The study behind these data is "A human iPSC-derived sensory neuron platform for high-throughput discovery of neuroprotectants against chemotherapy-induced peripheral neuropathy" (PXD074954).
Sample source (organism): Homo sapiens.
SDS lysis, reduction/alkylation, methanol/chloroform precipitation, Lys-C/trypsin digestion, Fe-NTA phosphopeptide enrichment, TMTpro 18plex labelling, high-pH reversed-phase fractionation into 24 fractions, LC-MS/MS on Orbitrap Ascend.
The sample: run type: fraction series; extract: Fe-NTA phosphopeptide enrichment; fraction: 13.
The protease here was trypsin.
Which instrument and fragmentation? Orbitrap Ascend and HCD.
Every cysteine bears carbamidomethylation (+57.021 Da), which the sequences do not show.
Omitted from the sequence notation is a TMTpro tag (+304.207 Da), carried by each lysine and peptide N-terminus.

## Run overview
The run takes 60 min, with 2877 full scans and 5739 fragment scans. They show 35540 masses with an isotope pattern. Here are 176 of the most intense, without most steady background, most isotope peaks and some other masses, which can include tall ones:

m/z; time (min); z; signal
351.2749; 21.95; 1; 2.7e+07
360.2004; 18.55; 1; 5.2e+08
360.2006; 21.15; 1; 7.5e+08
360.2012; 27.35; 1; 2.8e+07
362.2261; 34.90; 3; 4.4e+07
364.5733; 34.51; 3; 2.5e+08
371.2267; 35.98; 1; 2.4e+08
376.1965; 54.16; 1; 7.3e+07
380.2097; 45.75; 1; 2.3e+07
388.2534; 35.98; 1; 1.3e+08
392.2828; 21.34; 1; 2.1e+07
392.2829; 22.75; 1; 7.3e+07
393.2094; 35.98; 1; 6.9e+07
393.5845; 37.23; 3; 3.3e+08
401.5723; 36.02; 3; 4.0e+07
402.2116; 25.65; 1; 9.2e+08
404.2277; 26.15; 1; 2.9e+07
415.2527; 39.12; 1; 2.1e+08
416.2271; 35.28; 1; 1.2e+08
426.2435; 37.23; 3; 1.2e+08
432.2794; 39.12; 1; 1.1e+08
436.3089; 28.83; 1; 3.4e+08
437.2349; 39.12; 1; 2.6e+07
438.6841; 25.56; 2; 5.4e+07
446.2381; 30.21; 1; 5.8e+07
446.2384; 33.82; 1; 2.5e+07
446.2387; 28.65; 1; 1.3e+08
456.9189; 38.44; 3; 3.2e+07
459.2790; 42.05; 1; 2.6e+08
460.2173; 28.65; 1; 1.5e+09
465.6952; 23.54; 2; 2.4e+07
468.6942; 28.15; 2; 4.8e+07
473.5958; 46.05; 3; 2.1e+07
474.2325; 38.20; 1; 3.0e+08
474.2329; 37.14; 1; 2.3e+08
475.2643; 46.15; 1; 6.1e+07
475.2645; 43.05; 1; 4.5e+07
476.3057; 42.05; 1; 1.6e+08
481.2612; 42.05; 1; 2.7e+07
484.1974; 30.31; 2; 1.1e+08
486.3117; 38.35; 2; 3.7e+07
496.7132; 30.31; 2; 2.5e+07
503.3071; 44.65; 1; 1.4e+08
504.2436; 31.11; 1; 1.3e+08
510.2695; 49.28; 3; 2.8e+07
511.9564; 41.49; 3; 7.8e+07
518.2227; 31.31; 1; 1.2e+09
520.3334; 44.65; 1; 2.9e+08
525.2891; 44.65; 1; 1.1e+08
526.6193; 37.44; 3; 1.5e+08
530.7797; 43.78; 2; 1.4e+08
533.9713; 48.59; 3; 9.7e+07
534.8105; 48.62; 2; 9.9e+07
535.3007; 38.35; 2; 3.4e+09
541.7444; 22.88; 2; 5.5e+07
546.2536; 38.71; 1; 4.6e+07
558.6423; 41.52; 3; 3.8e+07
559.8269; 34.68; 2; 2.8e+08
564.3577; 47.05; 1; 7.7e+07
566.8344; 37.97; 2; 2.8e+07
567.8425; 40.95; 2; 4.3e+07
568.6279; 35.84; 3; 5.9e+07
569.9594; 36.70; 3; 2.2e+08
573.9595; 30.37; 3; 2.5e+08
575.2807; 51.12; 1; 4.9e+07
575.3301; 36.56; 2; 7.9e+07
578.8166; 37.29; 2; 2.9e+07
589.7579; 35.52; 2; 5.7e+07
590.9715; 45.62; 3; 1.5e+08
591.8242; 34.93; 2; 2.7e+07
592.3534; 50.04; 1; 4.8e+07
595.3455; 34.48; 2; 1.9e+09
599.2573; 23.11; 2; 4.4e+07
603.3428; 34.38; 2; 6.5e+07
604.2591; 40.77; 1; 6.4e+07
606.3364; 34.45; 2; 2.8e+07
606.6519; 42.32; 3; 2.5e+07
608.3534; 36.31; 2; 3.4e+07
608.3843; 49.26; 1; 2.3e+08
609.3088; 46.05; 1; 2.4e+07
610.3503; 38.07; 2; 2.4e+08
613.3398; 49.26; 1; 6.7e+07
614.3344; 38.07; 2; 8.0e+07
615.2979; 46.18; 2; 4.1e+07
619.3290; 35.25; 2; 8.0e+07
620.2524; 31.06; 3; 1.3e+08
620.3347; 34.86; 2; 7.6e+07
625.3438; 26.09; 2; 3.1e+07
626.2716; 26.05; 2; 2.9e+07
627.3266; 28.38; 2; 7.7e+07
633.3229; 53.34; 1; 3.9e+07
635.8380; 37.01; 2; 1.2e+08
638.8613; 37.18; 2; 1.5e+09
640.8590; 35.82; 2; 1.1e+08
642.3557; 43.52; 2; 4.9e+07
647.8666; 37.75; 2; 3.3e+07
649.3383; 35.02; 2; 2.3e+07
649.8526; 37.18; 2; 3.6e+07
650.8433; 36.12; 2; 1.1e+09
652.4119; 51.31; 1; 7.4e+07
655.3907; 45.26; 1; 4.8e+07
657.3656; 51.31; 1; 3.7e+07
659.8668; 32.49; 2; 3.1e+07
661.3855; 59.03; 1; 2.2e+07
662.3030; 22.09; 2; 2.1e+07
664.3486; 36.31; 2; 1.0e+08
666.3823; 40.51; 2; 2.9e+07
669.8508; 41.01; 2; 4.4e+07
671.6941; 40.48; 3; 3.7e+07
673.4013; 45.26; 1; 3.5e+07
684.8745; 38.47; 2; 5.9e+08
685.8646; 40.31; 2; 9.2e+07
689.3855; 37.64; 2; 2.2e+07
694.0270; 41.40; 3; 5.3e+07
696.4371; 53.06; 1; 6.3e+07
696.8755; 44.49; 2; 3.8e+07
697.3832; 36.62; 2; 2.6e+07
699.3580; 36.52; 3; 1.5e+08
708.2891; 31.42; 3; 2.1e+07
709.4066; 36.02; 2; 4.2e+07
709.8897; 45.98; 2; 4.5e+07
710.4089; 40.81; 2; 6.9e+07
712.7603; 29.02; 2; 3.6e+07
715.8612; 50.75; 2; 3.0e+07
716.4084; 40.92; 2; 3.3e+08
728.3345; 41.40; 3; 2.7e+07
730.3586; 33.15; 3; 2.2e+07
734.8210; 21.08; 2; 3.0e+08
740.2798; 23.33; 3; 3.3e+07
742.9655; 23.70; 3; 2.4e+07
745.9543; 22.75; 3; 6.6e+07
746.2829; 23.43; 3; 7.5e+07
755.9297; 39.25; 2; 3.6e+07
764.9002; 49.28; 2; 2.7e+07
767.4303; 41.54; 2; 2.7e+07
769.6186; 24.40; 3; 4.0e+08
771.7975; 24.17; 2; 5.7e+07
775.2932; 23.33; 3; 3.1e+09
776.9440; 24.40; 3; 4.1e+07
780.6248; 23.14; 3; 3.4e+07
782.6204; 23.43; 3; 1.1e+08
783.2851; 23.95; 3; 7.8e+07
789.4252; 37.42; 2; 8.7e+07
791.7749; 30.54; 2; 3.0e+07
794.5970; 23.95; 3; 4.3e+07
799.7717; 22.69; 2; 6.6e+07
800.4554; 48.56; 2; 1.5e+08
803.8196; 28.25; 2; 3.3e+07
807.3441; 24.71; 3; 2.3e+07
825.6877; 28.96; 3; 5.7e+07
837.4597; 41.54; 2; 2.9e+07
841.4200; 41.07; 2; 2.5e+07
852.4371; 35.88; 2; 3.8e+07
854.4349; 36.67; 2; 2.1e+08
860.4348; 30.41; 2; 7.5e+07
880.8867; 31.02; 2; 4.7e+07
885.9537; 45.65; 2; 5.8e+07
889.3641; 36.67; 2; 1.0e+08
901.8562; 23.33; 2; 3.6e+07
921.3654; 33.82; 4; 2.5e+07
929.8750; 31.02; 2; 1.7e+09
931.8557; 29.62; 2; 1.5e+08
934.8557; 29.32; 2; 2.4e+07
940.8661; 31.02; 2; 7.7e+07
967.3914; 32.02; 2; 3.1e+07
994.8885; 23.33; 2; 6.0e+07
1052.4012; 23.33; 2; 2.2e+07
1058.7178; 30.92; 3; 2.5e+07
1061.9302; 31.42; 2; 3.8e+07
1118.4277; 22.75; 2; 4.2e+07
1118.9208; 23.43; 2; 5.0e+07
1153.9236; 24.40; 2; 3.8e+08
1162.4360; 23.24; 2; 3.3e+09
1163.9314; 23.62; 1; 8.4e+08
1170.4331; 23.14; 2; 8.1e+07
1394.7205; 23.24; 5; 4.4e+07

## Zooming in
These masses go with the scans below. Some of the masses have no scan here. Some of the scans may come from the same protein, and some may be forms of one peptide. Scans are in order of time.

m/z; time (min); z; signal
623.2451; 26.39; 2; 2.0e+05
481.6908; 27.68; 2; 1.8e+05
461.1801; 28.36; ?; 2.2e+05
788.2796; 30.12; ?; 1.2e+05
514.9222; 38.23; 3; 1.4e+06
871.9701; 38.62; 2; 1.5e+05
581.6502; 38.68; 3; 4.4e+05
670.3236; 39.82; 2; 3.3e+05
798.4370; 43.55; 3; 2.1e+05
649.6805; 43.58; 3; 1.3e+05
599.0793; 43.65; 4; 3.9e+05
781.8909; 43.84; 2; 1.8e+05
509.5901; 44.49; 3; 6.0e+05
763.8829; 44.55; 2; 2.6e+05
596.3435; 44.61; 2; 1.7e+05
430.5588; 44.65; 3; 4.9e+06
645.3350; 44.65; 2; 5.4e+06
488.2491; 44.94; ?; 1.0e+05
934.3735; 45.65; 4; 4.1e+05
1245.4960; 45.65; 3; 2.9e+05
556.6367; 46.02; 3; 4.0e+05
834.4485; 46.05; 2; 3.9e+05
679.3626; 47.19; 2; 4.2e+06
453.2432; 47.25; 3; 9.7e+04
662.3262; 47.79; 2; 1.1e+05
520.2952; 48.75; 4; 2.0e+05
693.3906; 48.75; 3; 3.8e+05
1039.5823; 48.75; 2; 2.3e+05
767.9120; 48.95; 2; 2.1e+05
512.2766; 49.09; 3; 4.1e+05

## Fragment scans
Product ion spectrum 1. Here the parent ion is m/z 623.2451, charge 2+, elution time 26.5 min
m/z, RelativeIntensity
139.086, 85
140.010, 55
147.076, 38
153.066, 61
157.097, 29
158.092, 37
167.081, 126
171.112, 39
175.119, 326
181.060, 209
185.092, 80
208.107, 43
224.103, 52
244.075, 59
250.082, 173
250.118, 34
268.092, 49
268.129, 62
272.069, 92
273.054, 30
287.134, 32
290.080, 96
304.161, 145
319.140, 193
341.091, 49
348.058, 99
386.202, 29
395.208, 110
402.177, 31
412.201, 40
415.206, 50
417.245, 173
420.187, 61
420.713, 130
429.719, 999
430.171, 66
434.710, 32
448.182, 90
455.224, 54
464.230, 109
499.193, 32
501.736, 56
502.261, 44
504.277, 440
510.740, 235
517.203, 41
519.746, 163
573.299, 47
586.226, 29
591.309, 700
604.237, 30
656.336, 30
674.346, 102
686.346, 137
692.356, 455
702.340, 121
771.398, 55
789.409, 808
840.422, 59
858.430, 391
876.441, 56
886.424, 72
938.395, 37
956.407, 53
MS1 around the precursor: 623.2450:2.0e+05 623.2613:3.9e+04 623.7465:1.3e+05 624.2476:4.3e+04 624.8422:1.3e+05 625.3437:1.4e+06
What it could be: not identified

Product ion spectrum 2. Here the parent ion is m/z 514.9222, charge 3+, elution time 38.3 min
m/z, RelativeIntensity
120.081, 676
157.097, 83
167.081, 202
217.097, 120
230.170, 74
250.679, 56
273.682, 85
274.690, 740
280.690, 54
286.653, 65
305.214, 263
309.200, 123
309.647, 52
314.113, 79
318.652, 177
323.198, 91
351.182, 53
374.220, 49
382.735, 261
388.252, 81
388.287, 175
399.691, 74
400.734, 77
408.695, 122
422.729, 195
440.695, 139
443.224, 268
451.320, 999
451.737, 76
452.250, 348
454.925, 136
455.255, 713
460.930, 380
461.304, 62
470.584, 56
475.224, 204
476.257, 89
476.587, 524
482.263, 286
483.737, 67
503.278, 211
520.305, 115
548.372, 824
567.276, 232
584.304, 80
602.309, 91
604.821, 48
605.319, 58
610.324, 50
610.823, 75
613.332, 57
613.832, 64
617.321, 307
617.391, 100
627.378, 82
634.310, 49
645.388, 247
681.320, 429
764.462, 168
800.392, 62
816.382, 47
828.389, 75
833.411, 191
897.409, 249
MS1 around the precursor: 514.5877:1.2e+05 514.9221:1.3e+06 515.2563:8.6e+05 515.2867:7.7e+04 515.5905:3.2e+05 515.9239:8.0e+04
What it could be:
- M(ox)DNFS(ph)PK (very strong)
Peak identities: 120.081 [immonium F], 274.690 [y2^2], 305.214 [whole tag], 309.200 [y3-98^2], 382.735 [y4-98^2], 451.320 [y1], 452.250 [b1], 482.263 [parent-98^3], 503.278 [b2-64], 548.372 [y2], 567.276 [b2], 617.321 [b3-64], 617.391 [y3-98], 681.320 [b3], 764.462 [y4-98], 800.392 [a4], 828.389 [b4], 897.409 [b5-98]

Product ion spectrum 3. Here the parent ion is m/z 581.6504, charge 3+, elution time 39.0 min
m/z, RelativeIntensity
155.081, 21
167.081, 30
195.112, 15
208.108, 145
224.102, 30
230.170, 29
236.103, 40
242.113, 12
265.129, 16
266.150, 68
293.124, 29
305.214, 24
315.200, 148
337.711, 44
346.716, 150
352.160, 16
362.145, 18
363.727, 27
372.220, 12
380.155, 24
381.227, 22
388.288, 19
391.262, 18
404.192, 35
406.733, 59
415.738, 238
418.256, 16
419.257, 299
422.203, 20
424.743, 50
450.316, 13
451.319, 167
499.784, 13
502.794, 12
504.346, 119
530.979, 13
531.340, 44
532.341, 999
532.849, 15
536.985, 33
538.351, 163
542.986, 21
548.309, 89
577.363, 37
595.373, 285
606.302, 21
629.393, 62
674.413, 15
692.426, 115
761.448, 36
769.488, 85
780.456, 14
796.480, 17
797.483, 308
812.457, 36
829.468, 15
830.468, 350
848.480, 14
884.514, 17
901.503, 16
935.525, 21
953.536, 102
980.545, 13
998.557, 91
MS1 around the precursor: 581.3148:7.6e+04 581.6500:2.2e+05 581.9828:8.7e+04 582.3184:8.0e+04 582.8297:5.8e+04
What it could be:
- NLPPASS(ph)PGSK (very strong)
Peak identities: 155.081 [PG internal], 195.112 [PP internal], 224.102 [PGS-18 internal], 242.113 [PGS internal], 266.150 [PPA internal], 305.214 [whole tag], 337.711 [y4-18^2], 346.716 [y4^2], 381.227 [y5-98^2], 391.262 [a1], 419.257 [b1], 424.743 [y6-98^2], 451.319 [y1], 504.346 [a2], 532.341 [b2], 538.351 [y2], 577.363 [y3-18], 595.373 [y3], 606.302 [y9^2], 629.393 [b3], 674.413 [y4-18], 692.426 [y4], 761.448 [y5-98], 769.488 [a5], 780.456 [b5-17], 797.483 [b5], 848.480 [y6-98], 884.514 [b6], 953.536 [b7-98]

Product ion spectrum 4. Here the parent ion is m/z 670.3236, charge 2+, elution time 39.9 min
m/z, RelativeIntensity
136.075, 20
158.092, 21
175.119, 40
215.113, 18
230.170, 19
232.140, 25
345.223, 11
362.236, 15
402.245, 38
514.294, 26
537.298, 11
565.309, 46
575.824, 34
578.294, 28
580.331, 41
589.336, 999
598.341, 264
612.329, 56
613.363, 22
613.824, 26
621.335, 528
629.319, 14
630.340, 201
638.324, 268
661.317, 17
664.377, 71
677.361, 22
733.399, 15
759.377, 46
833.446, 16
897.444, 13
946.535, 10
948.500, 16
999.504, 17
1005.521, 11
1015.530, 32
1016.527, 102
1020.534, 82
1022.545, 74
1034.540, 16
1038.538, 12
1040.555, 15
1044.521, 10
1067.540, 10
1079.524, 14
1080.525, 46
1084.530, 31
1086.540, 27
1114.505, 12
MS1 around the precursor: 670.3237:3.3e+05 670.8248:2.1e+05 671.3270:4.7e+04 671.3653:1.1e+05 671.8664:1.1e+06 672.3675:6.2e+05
What it could be:
- GM(ox)S(ph)VYGLGR (very strong)
Peak identities: 136.075 [immonium Y], 158.092 [y1-17], 175.119 [y1], 215.113 [y2-17], 232.140 [y2], 345.223 [y3], 362.236 [b1], 402.245 [y4], 565.309 [y5], 578.294 [b3-98], 621.335 [parent-98^2], 638.324 [parent-64^2], 661.317 [parent-18^2], 664.377 [y6], 677.361 [b4-98], 733.399 [y7-98], 897.444 [b6-98]

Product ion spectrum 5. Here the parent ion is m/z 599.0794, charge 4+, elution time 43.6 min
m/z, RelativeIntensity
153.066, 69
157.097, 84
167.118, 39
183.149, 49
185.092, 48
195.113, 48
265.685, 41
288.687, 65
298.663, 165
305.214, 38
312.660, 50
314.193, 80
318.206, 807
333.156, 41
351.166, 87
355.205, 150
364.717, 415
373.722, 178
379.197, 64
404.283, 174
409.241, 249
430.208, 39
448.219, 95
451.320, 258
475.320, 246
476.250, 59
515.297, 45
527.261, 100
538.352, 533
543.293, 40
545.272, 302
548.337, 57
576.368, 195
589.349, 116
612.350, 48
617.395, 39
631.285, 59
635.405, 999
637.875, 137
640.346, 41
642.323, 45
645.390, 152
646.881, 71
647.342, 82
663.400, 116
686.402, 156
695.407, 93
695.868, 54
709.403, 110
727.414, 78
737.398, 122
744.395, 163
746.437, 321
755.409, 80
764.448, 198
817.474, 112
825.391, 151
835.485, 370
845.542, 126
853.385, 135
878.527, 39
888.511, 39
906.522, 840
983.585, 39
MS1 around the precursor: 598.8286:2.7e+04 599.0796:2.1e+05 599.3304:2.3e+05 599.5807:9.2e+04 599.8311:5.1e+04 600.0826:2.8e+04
What it could be:
- VATSTAAPPPPSS(ph)PLPSK (moderate)
- VATSTAAPPPPS(ph)SPLPSK (very weak)
Same sequence; the site is what is uncertain.
Peak identities under the best match: 157.097 [PS-28 internal], 167.118 [PP-28 internal], 185.092 [PS internal], 195.113 [PP internal], 305.214 [whole tag], 318.206 [y3^2], 379.197 [PPPS internal], 404.283 [b1], 451.320 [y1], 475.320 [b2], 476.250 [PPPPS internal], 538.352 [y2], 576.368 [b3], 617.395 [y3-18], 635.405 [y3], 645.390 [b4-18], 646.881 [y10-98^2], 647.342 [y9^2], 663.400 [b4], 695.407 [y11-98^2], 695.868 [y10^2], 744.395 [y11^2], 746.437 [b5-18], 764.448 [b5], 817.474 [b6-18], 835.485 [b6], 845.542 [y5], 878.527 [a7], 888.511 [b7-18], 906.522 [b7]

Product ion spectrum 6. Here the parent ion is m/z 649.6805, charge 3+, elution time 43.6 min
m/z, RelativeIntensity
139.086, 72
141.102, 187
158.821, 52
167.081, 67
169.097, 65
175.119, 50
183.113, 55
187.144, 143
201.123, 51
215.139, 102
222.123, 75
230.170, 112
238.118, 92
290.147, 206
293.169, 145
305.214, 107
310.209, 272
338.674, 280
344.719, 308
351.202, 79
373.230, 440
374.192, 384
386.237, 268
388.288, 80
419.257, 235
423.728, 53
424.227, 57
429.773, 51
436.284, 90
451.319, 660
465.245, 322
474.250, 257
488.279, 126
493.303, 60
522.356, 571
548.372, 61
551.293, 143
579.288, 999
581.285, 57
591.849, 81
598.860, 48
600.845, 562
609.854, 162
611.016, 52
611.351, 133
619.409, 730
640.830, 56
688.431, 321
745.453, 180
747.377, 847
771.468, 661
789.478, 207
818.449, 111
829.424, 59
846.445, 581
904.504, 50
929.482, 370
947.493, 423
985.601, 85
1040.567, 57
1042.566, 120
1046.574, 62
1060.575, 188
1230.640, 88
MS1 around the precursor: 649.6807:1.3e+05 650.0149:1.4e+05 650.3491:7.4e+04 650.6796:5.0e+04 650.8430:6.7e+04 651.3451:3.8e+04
What it could be:
- NCPAVTLTS(ph)PAK (very strong)
Peak identities: 141.102 [PA-28 internal], 169.097 [PA internal], 183.113 [VT-18 internal], 187.144 [TL-28 internal], 201.123 [VT internal], 215.139 [TL internal], 305.214 [whole tag], 310.209 [y3^2], 344.719 [y4-98^2], 419.257 [b1], 451.319 [y1], 522.356 [y2], 551.293 [y7^2], 579.288 [b2], 619.409 [y3], 688.431 [y4-98], 747.377 [b4], 789.478 [y5-98], 818.449 [a5], 829.424 [b5-17], 846.445 [b5], 929.482 [b6-18], 947.493 [b6], 1042.566 [b7-18], 1060.575 [b7], 1230.640 [b9-98]

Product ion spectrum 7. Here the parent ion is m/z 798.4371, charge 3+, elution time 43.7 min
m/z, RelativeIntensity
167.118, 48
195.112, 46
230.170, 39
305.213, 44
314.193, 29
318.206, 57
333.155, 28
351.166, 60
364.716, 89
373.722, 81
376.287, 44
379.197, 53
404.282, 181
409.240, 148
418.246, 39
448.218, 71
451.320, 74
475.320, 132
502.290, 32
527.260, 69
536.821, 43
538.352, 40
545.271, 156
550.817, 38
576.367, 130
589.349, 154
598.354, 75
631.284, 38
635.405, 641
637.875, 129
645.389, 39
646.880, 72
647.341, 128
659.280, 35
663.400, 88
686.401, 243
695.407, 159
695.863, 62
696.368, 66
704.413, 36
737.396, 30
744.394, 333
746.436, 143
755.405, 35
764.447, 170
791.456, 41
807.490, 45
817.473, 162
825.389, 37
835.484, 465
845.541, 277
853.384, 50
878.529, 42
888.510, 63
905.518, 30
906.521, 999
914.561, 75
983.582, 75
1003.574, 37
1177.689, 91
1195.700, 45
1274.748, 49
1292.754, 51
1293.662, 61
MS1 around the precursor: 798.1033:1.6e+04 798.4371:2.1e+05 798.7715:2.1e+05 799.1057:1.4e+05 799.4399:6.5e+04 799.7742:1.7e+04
What it could be:
- VATSTAAPPPPSS(ph)PLPSK (strong)
Peak identities: 167.118 [PP-28 internal], 195.112 [PP internal], 305.213 [whole tag], 318.206 [y3^2], 376.287 [a1], 379.197 [PPPS internal], 404.282 [b1], 451.320 [y1], 475.320 [b2], 538.352 [y2], 576.367 [b3], 598.354 [y9-98^2], 635.405 [y3], 645.389 [b4-18], 646.880 [y10-98^2], 647.341 [y9^2], 659.280 [PPSS(ph)PL internal], 663.400 [b4], 695.407 [y11-98^2], 695.863 [y10^2], 696.368 [y10^2 M+1], 744.394 [y11^2], 746.436 [b5-18], 764.447 [b5], 807.490 [a6], 817.473 [b6-18], 835.484 [b6], 845.541 [y5], 878.529 [a7], 888.510 [b7-18], 906.521 [b7], 914.561 [y6-98], 1003.574 [b8], 1195.700 [y9-98], 1292.754 [y10-98]

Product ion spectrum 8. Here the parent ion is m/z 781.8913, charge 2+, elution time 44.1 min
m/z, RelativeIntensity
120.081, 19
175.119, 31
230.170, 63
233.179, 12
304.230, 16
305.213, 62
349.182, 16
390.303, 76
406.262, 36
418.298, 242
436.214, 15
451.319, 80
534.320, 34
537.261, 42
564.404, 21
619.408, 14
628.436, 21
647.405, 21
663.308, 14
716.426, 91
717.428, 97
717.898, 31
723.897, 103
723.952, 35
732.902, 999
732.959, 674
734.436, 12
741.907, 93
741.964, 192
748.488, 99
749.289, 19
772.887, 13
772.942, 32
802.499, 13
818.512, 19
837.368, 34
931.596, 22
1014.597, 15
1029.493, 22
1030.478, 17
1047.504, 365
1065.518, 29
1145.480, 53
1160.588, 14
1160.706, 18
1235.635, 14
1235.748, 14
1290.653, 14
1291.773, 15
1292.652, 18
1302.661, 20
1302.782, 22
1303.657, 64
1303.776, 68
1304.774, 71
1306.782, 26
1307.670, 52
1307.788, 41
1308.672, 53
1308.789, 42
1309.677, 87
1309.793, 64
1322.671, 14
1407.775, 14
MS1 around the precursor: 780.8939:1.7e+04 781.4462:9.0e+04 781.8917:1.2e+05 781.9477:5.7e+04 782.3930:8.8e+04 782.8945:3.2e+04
What it could be:
- LPISSGS(ph)TSSSR (strong)
Peak identities: 175.119 [y1], 305.213 [whole tag], 349.182 [y3], 390.303 [a1], 418.298 [b1], 436.214 [y4], 537.261 [y5], 628.436 [b3], 663.308 [y7-98], 732.902 [parent-98^2], 772.887 [parent-18^2], 802.499 [b5], 837.368 [y9-98], 1047.504 [y11-98], 1145.480 [y11]

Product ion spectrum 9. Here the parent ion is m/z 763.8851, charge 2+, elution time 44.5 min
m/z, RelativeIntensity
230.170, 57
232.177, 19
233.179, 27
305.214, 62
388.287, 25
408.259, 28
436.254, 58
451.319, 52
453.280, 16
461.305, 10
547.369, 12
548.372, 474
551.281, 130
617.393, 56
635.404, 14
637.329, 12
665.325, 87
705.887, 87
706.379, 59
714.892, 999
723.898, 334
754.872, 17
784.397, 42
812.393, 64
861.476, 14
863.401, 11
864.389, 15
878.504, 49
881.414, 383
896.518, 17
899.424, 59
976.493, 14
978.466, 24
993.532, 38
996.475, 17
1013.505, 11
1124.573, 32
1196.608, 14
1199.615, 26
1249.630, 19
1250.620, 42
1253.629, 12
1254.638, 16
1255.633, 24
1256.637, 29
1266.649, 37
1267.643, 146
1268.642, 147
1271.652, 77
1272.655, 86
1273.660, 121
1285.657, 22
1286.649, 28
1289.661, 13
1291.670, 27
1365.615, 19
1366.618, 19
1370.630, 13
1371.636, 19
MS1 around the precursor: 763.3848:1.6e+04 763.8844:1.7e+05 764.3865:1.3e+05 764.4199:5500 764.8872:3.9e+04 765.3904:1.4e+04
Compared with scan 2, this peptide measures about 15.99 Da lighter. The peaks in common include that scan's y1 and y2. Moved by the same mass: scan 2's b1 to 436.254, b2 to 551.281, b3 to 665.325, b4 to 812.393.
What it could be:
- MDNFS(ph)PK (very strong)
Peak identities: 305.214 [whole tag], 408.259 [a1], 436.254 [b1], 451.319 [y1], 548.372 [y2], 551.281 [b2], 617.393 [y3-98], 637.329 [a3], 665.325 [b3], 714.892 [parent-98^2], 754.872 [parent-18^2], 784.397 [a4], 812.393 [b4], 878.504 [y5-98], 881.414 [b5-98], 978.466 [b6-98], 993.532 [y6-98]

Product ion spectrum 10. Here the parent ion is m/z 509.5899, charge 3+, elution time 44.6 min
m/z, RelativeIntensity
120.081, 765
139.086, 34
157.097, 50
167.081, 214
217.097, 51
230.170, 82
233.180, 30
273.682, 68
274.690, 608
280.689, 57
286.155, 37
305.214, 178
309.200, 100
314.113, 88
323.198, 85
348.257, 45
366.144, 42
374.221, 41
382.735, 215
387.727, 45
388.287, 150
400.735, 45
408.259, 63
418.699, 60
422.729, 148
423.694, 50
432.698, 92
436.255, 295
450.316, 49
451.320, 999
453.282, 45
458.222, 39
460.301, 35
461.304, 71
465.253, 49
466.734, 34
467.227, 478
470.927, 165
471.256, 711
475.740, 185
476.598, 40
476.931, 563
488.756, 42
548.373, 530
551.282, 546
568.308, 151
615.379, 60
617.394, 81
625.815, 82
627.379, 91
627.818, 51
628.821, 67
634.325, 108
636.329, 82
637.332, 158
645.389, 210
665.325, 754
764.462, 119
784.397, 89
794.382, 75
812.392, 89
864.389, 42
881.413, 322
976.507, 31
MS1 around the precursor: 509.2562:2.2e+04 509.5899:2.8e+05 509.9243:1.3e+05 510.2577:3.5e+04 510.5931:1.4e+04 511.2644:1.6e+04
The same neutral mass as scan 9, in a different charge state and at about the same time. The peaks in common include scan 9's b1, b2, b3, b4, y1 and y2.
What it could be:
- MDNFS(ph)PK (very strong)
Peak identities: 120.081 [immonium F], 274.690 [y2^2], 305.214 [whole tag], 309.200 [y3-98^2], 382.735 [y4-98^2], 408.259 [a1], 436.255 [b1], 451.320 [y1], 476.931 [parent-98^3], 548.373 [y2], 551.282 [b2], 617.394 [y3-98], 637.332 [a3], 665.325 [b3], 764.462 [y4-98], 784.397 [a4], 794.382 [b4-18], 812.392 [b4], 881.413 [b5-98]

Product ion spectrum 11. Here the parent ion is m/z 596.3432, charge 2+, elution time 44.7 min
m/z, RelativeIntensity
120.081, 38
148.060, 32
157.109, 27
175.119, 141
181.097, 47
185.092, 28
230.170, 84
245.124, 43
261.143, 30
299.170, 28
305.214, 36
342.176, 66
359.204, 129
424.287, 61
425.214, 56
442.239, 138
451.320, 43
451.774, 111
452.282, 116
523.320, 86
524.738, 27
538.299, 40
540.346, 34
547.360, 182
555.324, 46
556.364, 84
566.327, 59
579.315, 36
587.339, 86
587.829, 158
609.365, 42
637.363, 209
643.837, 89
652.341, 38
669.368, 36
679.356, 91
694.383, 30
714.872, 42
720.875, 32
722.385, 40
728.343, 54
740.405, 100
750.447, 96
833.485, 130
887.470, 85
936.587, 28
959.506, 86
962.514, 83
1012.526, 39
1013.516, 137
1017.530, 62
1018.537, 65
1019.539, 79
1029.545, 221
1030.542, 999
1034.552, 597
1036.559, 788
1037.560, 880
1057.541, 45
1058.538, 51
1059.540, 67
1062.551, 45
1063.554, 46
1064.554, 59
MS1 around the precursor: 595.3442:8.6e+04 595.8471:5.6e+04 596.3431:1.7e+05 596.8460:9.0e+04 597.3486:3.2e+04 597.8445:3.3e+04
What it could be:
- FANLT(-h2o)PSR (strong)
Peak identities: 120.081 [immonium F], 157.109 [y1-18], 175.119 [y1], 245.124 [y2-17], 299.170 [ANL internal], 305.214 [whole tag], 342.176 [y3-17], 359.204 [y3], 424.287 [a1], 425.214 [y4-17], 442.239 [y4], 452.282 [b1], 523.320 [b2], 538.299 [y5-17], 555.324 [y5], 587.339 [parent-18^2], 587.829 [parent-17^2], 609.365 [a3], 637.363 [b3], 652.341 [y6-17], 669.368 [y6], 740.405 [y7], 750.447 [b4], 833.485 [b5]

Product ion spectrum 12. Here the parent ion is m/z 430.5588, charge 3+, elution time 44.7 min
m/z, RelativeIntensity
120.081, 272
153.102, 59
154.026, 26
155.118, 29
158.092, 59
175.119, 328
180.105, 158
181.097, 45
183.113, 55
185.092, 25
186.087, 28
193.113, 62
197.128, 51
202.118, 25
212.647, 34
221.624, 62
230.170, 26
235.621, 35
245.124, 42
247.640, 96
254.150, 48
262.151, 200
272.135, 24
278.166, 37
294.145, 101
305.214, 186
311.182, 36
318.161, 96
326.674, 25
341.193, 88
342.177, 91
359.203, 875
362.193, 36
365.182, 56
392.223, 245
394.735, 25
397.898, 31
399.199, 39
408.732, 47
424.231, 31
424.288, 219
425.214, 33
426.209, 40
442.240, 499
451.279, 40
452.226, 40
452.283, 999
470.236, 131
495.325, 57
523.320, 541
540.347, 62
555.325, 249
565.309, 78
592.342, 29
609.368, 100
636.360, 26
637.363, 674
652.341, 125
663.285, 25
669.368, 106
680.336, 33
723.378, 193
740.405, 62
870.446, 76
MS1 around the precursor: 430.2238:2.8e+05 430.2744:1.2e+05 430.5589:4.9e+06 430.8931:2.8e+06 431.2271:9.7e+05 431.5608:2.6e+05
Compared with scan 11, this peptide measures about 97.98 Da heavier. Recurring here: that scan's b1, b2, b3, y1 and y3.
What it could be:
- FANLT(ph)PSR (very strong)
Peak identities: 120.081 [immonium F], 158.092 [y1-17], 175.119 [y1], 180.105 [y3^2], 185.092 [PS internal], 186.087 [AN internal], 221.624 [y4-98^2], 245.124 [y2-17], 262.151 [y2], 278.166 [y5-98^2], 305.214 [whole tag], 341.193 [y3-18], 342.177 [y3-17], 359.203 [y3], 397.898 [parent-98^3], 424.288 [a1], 442.240 [y4-98], 452.283 [b1], 495.325 [a2], 523.320 [b2], 555.325 [y5-98], 609.368 [a3], 637.363 [b3], 669.368 [y6-98], 740.405 [y7-98]

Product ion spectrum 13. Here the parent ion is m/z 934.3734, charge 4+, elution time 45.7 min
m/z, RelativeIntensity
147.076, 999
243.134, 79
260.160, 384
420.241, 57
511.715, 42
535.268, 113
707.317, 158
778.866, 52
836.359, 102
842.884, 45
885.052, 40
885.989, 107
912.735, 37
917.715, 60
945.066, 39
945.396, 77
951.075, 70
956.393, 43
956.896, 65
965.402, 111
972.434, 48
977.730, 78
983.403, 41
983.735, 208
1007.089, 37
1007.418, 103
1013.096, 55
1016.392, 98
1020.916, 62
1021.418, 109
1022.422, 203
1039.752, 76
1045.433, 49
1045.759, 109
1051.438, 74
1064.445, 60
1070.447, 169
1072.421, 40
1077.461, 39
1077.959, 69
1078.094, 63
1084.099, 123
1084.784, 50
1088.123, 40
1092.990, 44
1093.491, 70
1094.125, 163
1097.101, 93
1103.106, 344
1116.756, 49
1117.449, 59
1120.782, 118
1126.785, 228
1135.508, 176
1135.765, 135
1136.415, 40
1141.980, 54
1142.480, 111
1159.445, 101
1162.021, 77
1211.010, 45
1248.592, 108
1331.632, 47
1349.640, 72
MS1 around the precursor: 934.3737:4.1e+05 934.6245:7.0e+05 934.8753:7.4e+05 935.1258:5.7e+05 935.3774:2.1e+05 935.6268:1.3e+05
What it could be:
- DDGDEEGLLTHS(ph)EEELEHS(ph)QDTDADDGALQ (weak)
- DDGDEEGLLTHS(ph)EEELEHSQDT(ph)DADDGALQ (weak)
Same sequence; the site is what is uncertain.
Peak identities under the best match: 147.076 [y1], 243.134 [y2-17], 260.160 [y2], 420.241 [b1], 535.268 [b2], 707.317 [b4], 836.359 [b5], 842.884 [b13-98^2], 956.393 [b14^2], 956.896 [b14^2 M+1], 965.402 [b6], 1020.916 [b15^2], 1021.418 [b15^2 M+1], 1022.422 [b7], 1077.461 [b16^2], 1077.959 [b16^2 M+1], 1092.990 [b17-98^2], 1093.491 [b17-98^2 M+1], 1135.508 [b8], 1141.980 [b17^2], 1142.480 [b17^2 M+1], 1248.592 [b9], 1331.632 [b10-18], 1349.640 [b10]

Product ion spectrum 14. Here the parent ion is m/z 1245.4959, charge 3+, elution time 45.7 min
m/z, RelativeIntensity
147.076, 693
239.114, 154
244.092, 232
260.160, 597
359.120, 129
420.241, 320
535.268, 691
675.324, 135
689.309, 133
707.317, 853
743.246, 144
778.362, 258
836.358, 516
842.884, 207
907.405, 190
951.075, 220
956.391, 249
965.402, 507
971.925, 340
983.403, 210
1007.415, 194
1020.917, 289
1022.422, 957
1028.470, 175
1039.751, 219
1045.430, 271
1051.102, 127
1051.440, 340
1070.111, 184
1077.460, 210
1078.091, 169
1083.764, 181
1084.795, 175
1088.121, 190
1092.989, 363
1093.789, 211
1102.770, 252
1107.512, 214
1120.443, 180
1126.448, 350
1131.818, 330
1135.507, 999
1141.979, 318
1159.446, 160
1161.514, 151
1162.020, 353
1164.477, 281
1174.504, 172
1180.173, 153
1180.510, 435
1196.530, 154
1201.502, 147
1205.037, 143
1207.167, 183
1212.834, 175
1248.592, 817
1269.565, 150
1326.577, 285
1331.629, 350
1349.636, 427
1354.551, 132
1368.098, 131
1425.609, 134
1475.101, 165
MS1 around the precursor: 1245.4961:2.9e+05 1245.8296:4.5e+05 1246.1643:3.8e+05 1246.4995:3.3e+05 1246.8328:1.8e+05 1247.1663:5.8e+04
What it could be:
- DDGDEEGLLTHS(ph)EEELEHSQDT(ph)DADDGALQ (strong)
- DDGDEEGLLTHS(ph)EEELEHS(ph)QDTDADDGALQ (very weak)
Same sequence; the site is what is uncertain.
Peak identities under the best match: 147.076 [y1], 239.114 [TH internal], 244.092 [QD internal], 260.160 [y2], 359.120 [ADDG internal], 420.241 [b1], 535.268 [b2], 689.309 [y7], 707.317 [b4], 778.362 [b12-98^2], 836.358 [b5], 842.884 [b13-98^2], 907.405 [b14-98^2], 956.391 [b14^2], 965.402 [b6], 971.925 [b15-98^2], 1020.917 [b15^2], 1022.422 [b7], 1028.470 [b16-98^2], 1077.460 [b16^2], 1092.989 [b17-98^2], 1107.512 [a8], 1135.507 [b8], 1141.979 [b17^2], 1161.514 [b18-98^2], 1162.020 [b18-98^2 M+1], 1201.502 [b18-18^2], 1205.037 [b19-98^2], 1212.834 [parent-98^3], 1248.592 [b9], 1326.577 [b21-98^2], 1331.629 [b10-18], 1349.636 [b10], 1354.551 [y13-98]

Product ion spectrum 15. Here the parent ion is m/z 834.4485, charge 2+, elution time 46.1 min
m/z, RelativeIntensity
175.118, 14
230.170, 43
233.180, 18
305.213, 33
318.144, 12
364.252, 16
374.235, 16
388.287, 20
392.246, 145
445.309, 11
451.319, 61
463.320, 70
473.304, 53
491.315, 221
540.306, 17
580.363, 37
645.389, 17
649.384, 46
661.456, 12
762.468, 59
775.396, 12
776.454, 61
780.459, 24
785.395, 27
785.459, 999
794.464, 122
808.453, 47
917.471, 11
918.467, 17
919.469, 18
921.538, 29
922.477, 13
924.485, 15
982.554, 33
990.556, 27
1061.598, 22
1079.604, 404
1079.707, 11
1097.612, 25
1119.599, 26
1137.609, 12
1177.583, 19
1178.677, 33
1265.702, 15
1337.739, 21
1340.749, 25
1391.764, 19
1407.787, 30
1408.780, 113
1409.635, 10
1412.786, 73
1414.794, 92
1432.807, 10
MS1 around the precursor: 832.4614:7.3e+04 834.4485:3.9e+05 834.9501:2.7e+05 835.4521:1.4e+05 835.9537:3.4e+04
What it could be:
- SVPGYLS(ph)EK (very strong)
Peak identities: 305.213 [whole tag], 318.144 [PGY internal], 364.252 [a1], 392.246 [b1], 451.319 [y1], 463.320 [a2], 473.304 [b2-18], 491.315 [b2], 540.306 [y7-98^2], 580.363 [y2], 645.389 [b4], 649.384 [y3-98], 762.468 [y4-98], 780.459 [a5], 785.459 [parent-98^2], 808.453 [b5], 921.538 [b6], 982.554 [y6-98], 990.556 [b7-98], 1079.604 [y7-98], 1119.599 [b8-98], 1177.583 [y7], 1178.677 [y8-98]

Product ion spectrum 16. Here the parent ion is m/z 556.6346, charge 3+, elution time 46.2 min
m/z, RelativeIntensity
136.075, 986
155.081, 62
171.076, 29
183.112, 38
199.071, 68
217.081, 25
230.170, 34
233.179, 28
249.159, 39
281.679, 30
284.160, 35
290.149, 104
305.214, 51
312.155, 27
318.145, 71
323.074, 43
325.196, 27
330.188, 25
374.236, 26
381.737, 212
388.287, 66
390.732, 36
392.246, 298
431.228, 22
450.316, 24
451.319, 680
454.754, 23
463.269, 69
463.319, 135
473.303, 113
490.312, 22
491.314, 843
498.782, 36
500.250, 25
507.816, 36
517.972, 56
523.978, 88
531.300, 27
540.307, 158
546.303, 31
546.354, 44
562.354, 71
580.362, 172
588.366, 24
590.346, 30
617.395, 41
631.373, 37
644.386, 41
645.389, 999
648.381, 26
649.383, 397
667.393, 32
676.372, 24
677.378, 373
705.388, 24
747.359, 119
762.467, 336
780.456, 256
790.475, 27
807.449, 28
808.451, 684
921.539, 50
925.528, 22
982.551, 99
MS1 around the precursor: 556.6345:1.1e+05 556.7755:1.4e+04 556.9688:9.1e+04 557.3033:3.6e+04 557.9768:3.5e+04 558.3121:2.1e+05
The same neutral mass as scan 15, in a different charge state and at about the same time. Shared peaks include scan 15's b1, b2, b4, b5, b6, y1 and y2.
What it could be:
- SVPGYLS(ph)EK (very strong)
Peak identities: 136.075 [immonium Y], 155.081 [PG internal], 281.679 [y2-18^2], 305.214 [whole tag], 318.145 [PGY internal], 325.196 [y3-98^2], 381.737 [y4-98^2], 392.246 [b1], 431.228 [PGYL internal], 451.319 [y1], 463.269 [y5-98^2], 463.319 [a2], 473.303 [b2-18], 491.314 [b2], 523.978 [parent-98^3], 540.307 [y7-98^2], 562.354 [y2-18], 580.362 [y2], 588.366 [b3], 617.395 [a4], 645.389 [b4], 649.383 [y3-98], 747.359 [y3], 762.467 [y4-98], 780.456 [a5], 808.451 [b5], 921.539 [b6], 925.528 [y5-98], 982.551 [y6-98]

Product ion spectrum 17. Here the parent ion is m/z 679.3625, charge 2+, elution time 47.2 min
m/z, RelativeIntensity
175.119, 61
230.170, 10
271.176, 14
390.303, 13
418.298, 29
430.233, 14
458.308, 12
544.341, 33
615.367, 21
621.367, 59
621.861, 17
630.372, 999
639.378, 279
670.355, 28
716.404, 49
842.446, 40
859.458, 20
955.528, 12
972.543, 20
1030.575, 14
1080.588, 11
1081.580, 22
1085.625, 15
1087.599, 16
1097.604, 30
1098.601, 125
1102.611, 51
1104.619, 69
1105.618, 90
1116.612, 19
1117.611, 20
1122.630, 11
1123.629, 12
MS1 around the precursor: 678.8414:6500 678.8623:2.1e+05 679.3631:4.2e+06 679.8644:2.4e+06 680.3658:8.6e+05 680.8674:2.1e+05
What it could be:
- LGS(ph)GSNGLLR (very strong)
Peak identities: 175.119 [y1], 271.176 [y2-17], 390.303 [a1], 418.298 [b1], 458.308 [y4], 544.341 [b3-98], 630.372 [parent-98^2], 670.355 [parent-18^2], 716.404 [y7], 842.446 [y9-98], 859.458 [b7-98], 972.543 [b8-98], 1085.625 [b9-98]

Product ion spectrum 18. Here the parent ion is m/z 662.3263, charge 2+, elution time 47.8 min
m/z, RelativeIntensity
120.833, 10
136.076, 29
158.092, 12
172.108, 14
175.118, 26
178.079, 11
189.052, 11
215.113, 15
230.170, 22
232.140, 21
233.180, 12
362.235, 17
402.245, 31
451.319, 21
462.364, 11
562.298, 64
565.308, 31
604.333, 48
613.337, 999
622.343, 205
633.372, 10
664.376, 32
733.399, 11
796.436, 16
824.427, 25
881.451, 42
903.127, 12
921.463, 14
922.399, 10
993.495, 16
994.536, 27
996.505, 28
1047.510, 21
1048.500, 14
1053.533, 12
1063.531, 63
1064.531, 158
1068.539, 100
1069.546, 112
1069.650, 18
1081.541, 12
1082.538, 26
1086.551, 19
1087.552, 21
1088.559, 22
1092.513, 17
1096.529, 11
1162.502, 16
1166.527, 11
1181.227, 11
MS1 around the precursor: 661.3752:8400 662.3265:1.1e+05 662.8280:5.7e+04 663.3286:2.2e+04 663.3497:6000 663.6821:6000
Compared with scan 4, this peptide measures about 15.99 Da lighter. Shared peaks include that scan's b1, y1, y2, y4, y5 and y6.
What it could be:
- GMS(ph)VYGLGR (very strong)
Peak identities: 136.076 [immonium Y], 158.092 [y1-17], 175.118 [y1], 215.113 [y2-17], 232.140 [y2], 362.235 [b1], 402.245 [y4], 562.298 [b3-98], 565.308 [y5], 613.337 [parent-98^2], 664.376 [y6], 733.399 [y7-98], 824.427 [b5-98], 881.451 [b6-98], 922.399 [b5], 994.536 [b7-98], 1092.513 [b7]

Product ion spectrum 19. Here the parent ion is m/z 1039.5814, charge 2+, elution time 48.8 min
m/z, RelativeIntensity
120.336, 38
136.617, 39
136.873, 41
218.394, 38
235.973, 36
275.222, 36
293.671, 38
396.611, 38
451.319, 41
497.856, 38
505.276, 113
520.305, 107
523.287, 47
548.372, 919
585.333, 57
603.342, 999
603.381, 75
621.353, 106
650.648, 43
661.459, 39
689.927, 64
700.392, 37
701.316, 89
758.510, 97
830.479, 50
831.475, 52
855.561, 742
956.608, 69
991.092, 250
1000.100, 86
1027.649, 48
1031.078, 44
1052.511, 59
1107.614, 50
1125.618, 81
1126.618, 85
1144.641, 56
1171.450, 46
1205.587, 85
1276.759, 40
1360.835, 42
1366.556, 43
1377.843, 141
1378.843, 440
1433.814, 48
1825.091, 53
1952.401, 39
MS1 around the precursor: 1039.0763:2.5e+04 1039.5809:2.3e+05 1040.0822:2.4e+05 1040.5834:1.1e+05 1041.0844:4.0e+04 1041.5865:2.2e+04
What it could be:
- SQT(ph)PPGVATPPIPK (very strong)
Peak identities: 451.319 [y1], 520.305 [b2], 523.287 [PPGVAT internal], 548.372 [y2], 603.342 [b3-98], 661.459 [y3], 700.392 [b4-98], 701.316 [b3], 758.510 [y4], 855.561 [y5], 956.608 [y6], 1027.649 [y7], 1125.618 [b9-98], 1126.618 [b9-98 M+1], 1205.587 [b9-18], 1377.843 [y11]

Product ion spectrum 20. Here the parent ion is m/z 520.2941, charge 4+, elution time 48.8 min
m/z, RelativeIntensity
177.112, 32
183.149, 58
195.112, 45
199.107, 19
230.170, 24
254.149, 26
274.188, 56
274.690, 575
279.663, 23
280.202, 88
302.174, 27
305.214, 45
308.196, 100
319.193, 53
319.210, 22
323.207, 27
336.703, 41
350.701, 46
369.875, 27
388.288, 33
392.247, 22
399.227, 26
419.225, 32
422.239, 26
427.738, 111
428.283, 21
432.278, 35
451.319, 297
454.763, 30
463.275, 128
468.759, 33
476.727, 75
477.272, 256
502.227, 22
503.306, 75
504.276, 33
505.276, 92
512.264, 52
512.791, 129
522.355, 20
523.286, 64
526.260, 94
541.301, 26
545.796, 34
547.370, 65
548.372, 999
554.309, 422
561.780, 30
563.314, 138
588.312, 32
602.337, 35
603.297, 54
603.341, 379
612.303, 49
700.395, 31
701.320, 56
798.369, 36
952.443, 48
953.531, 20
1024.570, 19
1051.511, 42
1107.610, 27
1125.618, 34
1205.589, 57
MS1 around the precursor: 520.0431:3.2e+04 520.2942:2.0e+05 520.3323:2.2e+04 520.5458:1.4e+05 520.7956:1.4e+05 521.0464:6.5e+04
The same neutral mass as scan 19, at another charge and at about the same time. Recurring here: scan 19's b3, y1 and y2.
What it could be:
- SQT(ph)PPGVATPPIPK (strong)
- S(ph)QTPPGVATPPIPK (very weak)
Same sequence; the site is what is uncertain.
Peak identities under the best match: 195.112 [PP internal], 199.107 [TP internal], 254.149 [PGV internal], 274.690 [y2^2], 305.214 [whole tag], 308.196 [PPI internal], 392.247 [b1], 422.239 [PPGVA internal], 428.283 [y5^2], 451.319 [y1], 523.286 [PPGVAT internal], 548.372 [y2], 603.341 [b3-98], 700.395 [b4-98], 701.320 [b3], 798.369 [b4], 952.443 [b6], 953.531 [b7-98], 1024.570 [b8-98], 1051.511 [b7], 1125.618 [b9-98], 1205.589 [b9-18]

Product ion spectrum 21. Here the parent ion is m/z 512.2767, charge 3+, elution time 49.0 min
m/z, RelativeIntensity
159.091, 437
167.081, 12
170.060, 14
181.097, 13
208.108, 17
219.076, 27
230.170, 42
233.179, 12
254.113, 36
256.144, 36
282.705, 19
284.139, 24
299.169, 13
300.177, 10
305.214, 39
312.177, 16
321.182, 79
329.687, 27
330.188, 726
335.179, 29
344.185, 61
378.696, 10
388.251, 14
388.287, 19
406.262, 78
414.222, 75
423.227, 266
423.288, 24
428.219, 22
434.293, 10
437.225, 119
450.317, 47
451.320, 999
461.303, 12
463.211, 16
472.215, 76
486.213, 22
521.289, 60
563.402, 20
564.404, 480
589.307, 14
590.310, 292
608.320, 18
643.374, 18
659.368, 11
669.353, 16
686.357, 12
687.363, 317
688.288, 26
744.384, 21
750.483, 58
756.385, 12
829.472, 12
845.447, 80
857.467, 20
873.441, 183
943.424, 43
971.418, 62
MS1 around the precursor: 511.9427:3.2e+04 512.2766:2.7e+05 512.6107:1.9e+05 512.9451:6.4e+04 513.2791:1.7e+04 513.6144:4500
What it could be:
- TDS(ph)PWIK (very strong)
Peak identities: 159.091 [immonium W], 256.144 [PW-28 internal], 282.705 [y2^2], 284.139 [PW internal], 305.214 [whole tag], 406.262 [b1], 434.293 [y1-17], 451.320 [y1], 521.289 [b2], 564.404 [y2], 590.310 [b3-98], 687.363 [b4-98], 688.288 [b3], 750.483 [y3], 873.441 [b5-98], 943.424 [a5], 971.418 [b5]

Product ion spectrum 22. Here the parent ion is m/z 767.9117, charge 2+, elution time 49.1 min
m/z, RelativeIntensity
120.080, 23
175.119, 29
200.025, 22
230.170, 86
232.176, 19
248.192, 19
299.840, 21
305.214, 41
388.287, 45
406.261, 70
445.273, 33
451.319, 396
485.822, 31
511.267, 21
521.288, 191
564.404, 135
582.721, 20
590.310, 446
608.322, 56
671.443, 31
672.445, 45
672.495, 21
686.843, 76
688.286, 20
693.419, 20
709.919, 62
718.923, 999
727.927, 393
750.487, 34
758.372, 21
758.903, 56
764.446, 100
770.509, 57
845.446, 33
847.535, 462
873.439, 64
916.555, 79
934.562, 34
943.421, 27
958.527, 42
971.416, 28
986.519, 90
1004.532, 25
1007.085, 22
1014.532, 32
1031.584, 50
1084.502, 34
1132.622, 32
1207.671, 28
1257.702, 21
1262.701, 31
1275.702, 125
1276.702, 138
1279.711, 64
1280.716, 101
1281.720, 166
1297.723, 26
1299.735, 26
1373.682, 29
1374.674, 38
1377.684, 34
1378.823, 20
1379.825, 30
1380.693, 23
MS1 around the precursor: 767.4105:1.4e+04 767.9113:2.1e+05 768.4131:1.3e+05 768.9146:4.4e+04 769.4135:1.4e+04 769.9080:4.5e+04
Same neutral mass as scan 21, in a different charge state and at about the same time. The peaks in common include that scan's b1, b2, b3, b5, y1, y2 and y3.
What it could be:
- TDS(ph)PWIK (very strong)
Peak identities: 305.214 [whole tag], 406.261 [b1], 451.319 [y1], 521.288 [b2], 564.404 [y2], 590.310 [b3-98], 688.286 [b3], 718.923 [parent-98^2], 750.487 [y3], 758.903 [parent-18^2], 847.535 [y4], 873.439 [b5-98], 916.555 [y5-98], 943.421 [a5], 971.416 [b5], 986.519 [b6-98], 1014.532 [y5], 1031.584 [y6-98], 1084.502 [b6]

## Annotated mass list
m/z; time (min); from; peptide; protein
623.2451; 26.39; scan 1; unassigned; -
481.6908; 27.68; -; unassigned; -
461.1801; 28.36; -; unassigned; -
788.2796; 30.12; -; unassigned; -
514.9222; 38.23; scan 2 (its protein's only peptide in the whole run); M(ox)DNFS(ph)PK; TOPORS (rests on one peptide)
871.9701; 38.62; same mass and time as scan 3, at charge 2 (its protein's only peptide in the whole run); NLPPASS(ph)PGSK; MED1 (rests on one peptide)
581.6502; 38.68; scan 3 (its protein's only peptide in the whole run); NLPPASS(ph)PGSK; MED1 (rests on one peptide)
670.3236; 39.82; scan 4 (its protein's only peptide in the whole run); GM(ox)S(ph)VYGLGR; CNN3 (rests on one peptide)
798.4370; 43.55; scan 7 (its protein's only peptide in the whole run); VATSTAAPPPPSS(ph)PLPSK; UBAP2L (rests on one peptide)
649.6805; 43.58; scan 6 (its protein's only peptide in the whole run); NCPAVTLTS(ph)PAK; TCF20 (rests on one peptide)
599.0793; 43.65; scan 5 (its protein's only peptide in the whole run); VATSTAAPPPPSS(ph)PLPSK (site uncertain); UBAP2L (rests on one peptide)
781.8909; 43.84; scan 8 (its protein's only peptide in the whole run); LPISSGS(ph)TSSSR; ADGRG1 (rests on one peptide)
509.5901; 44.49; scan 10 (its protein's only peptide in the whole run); MDNFS(ph)PK; TOPORS (rests on one peptide)
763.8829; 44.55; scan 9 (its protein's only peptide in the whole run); MDNFS(ph)PK; TOPORS (rests on one peptide)
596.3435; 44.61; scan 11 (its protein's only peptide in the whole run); FANLT(-h2o)PSR; SEC16A (rests on one peptide)
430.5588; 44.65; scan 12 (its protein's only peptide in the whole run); FANLT(ph)PSR; SEC16A (rests on one peptide)
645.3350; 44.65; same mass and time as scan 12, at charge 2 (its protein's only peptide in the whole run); FANLT(ph)PSR; SEC16A (rests on one peptide)
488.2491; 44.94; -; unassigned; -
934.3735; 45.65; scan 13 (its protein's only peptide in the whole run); DDGDEEGLLTHS(ph)EEELEHS(ph)QDTDADDGALQ (site uncertain); RALY (or a close relative) (rests on one peptide)
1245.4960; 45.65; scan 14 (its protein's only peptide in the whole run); DDGDEEGLLTHS(ph)EEELEHSQDT(ph)DADDGALQ (site uncertain); RALY (or a close relative) (rests on one peptide)
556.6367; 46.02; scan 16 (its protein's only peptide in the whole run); SVPGYLS(ph)EK; ANKRD11 (rests on one peptide)
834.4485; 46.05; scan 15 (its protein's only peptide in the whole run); SVPGYLS(ph)EK; ANKRD11 (rests on one peptide)
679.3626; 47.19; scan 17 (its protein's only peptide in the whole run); LGS(ph)GSNGLLR; SENP2 (rests on one peptide)
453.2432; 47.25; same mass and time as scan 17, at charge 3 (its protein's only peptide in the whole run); LGS(ph)GSNGLLR; SENP2 (rests on one peptide)
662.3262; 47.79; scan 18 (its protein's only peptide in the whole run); GMS(ph)VYGLGR; CNN3 (rests on one peptide)
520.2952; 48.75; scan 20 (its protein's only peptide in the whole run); SQT(ph)PPGVATPPIPK (site uncertain); MED1 (rests on one peptide)
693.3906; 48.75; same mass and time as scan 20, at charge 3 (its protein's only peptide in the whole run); SQT(ph)PPGVATPPIPK (site uncertain); MED1 (rests on one peptide)
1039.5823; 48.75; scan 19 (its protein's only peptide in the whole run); SQT(ph)PPGVATPPIPK; MED1 (rests on one peptide)
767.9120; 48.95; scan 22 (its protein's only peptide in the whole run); TDS(ph)PWIK; EHMT1 (rests on one peptide)
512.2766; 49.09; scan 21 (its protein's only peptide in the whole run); TDS(ph)PWIK; EHMT1 (rests on one peptide)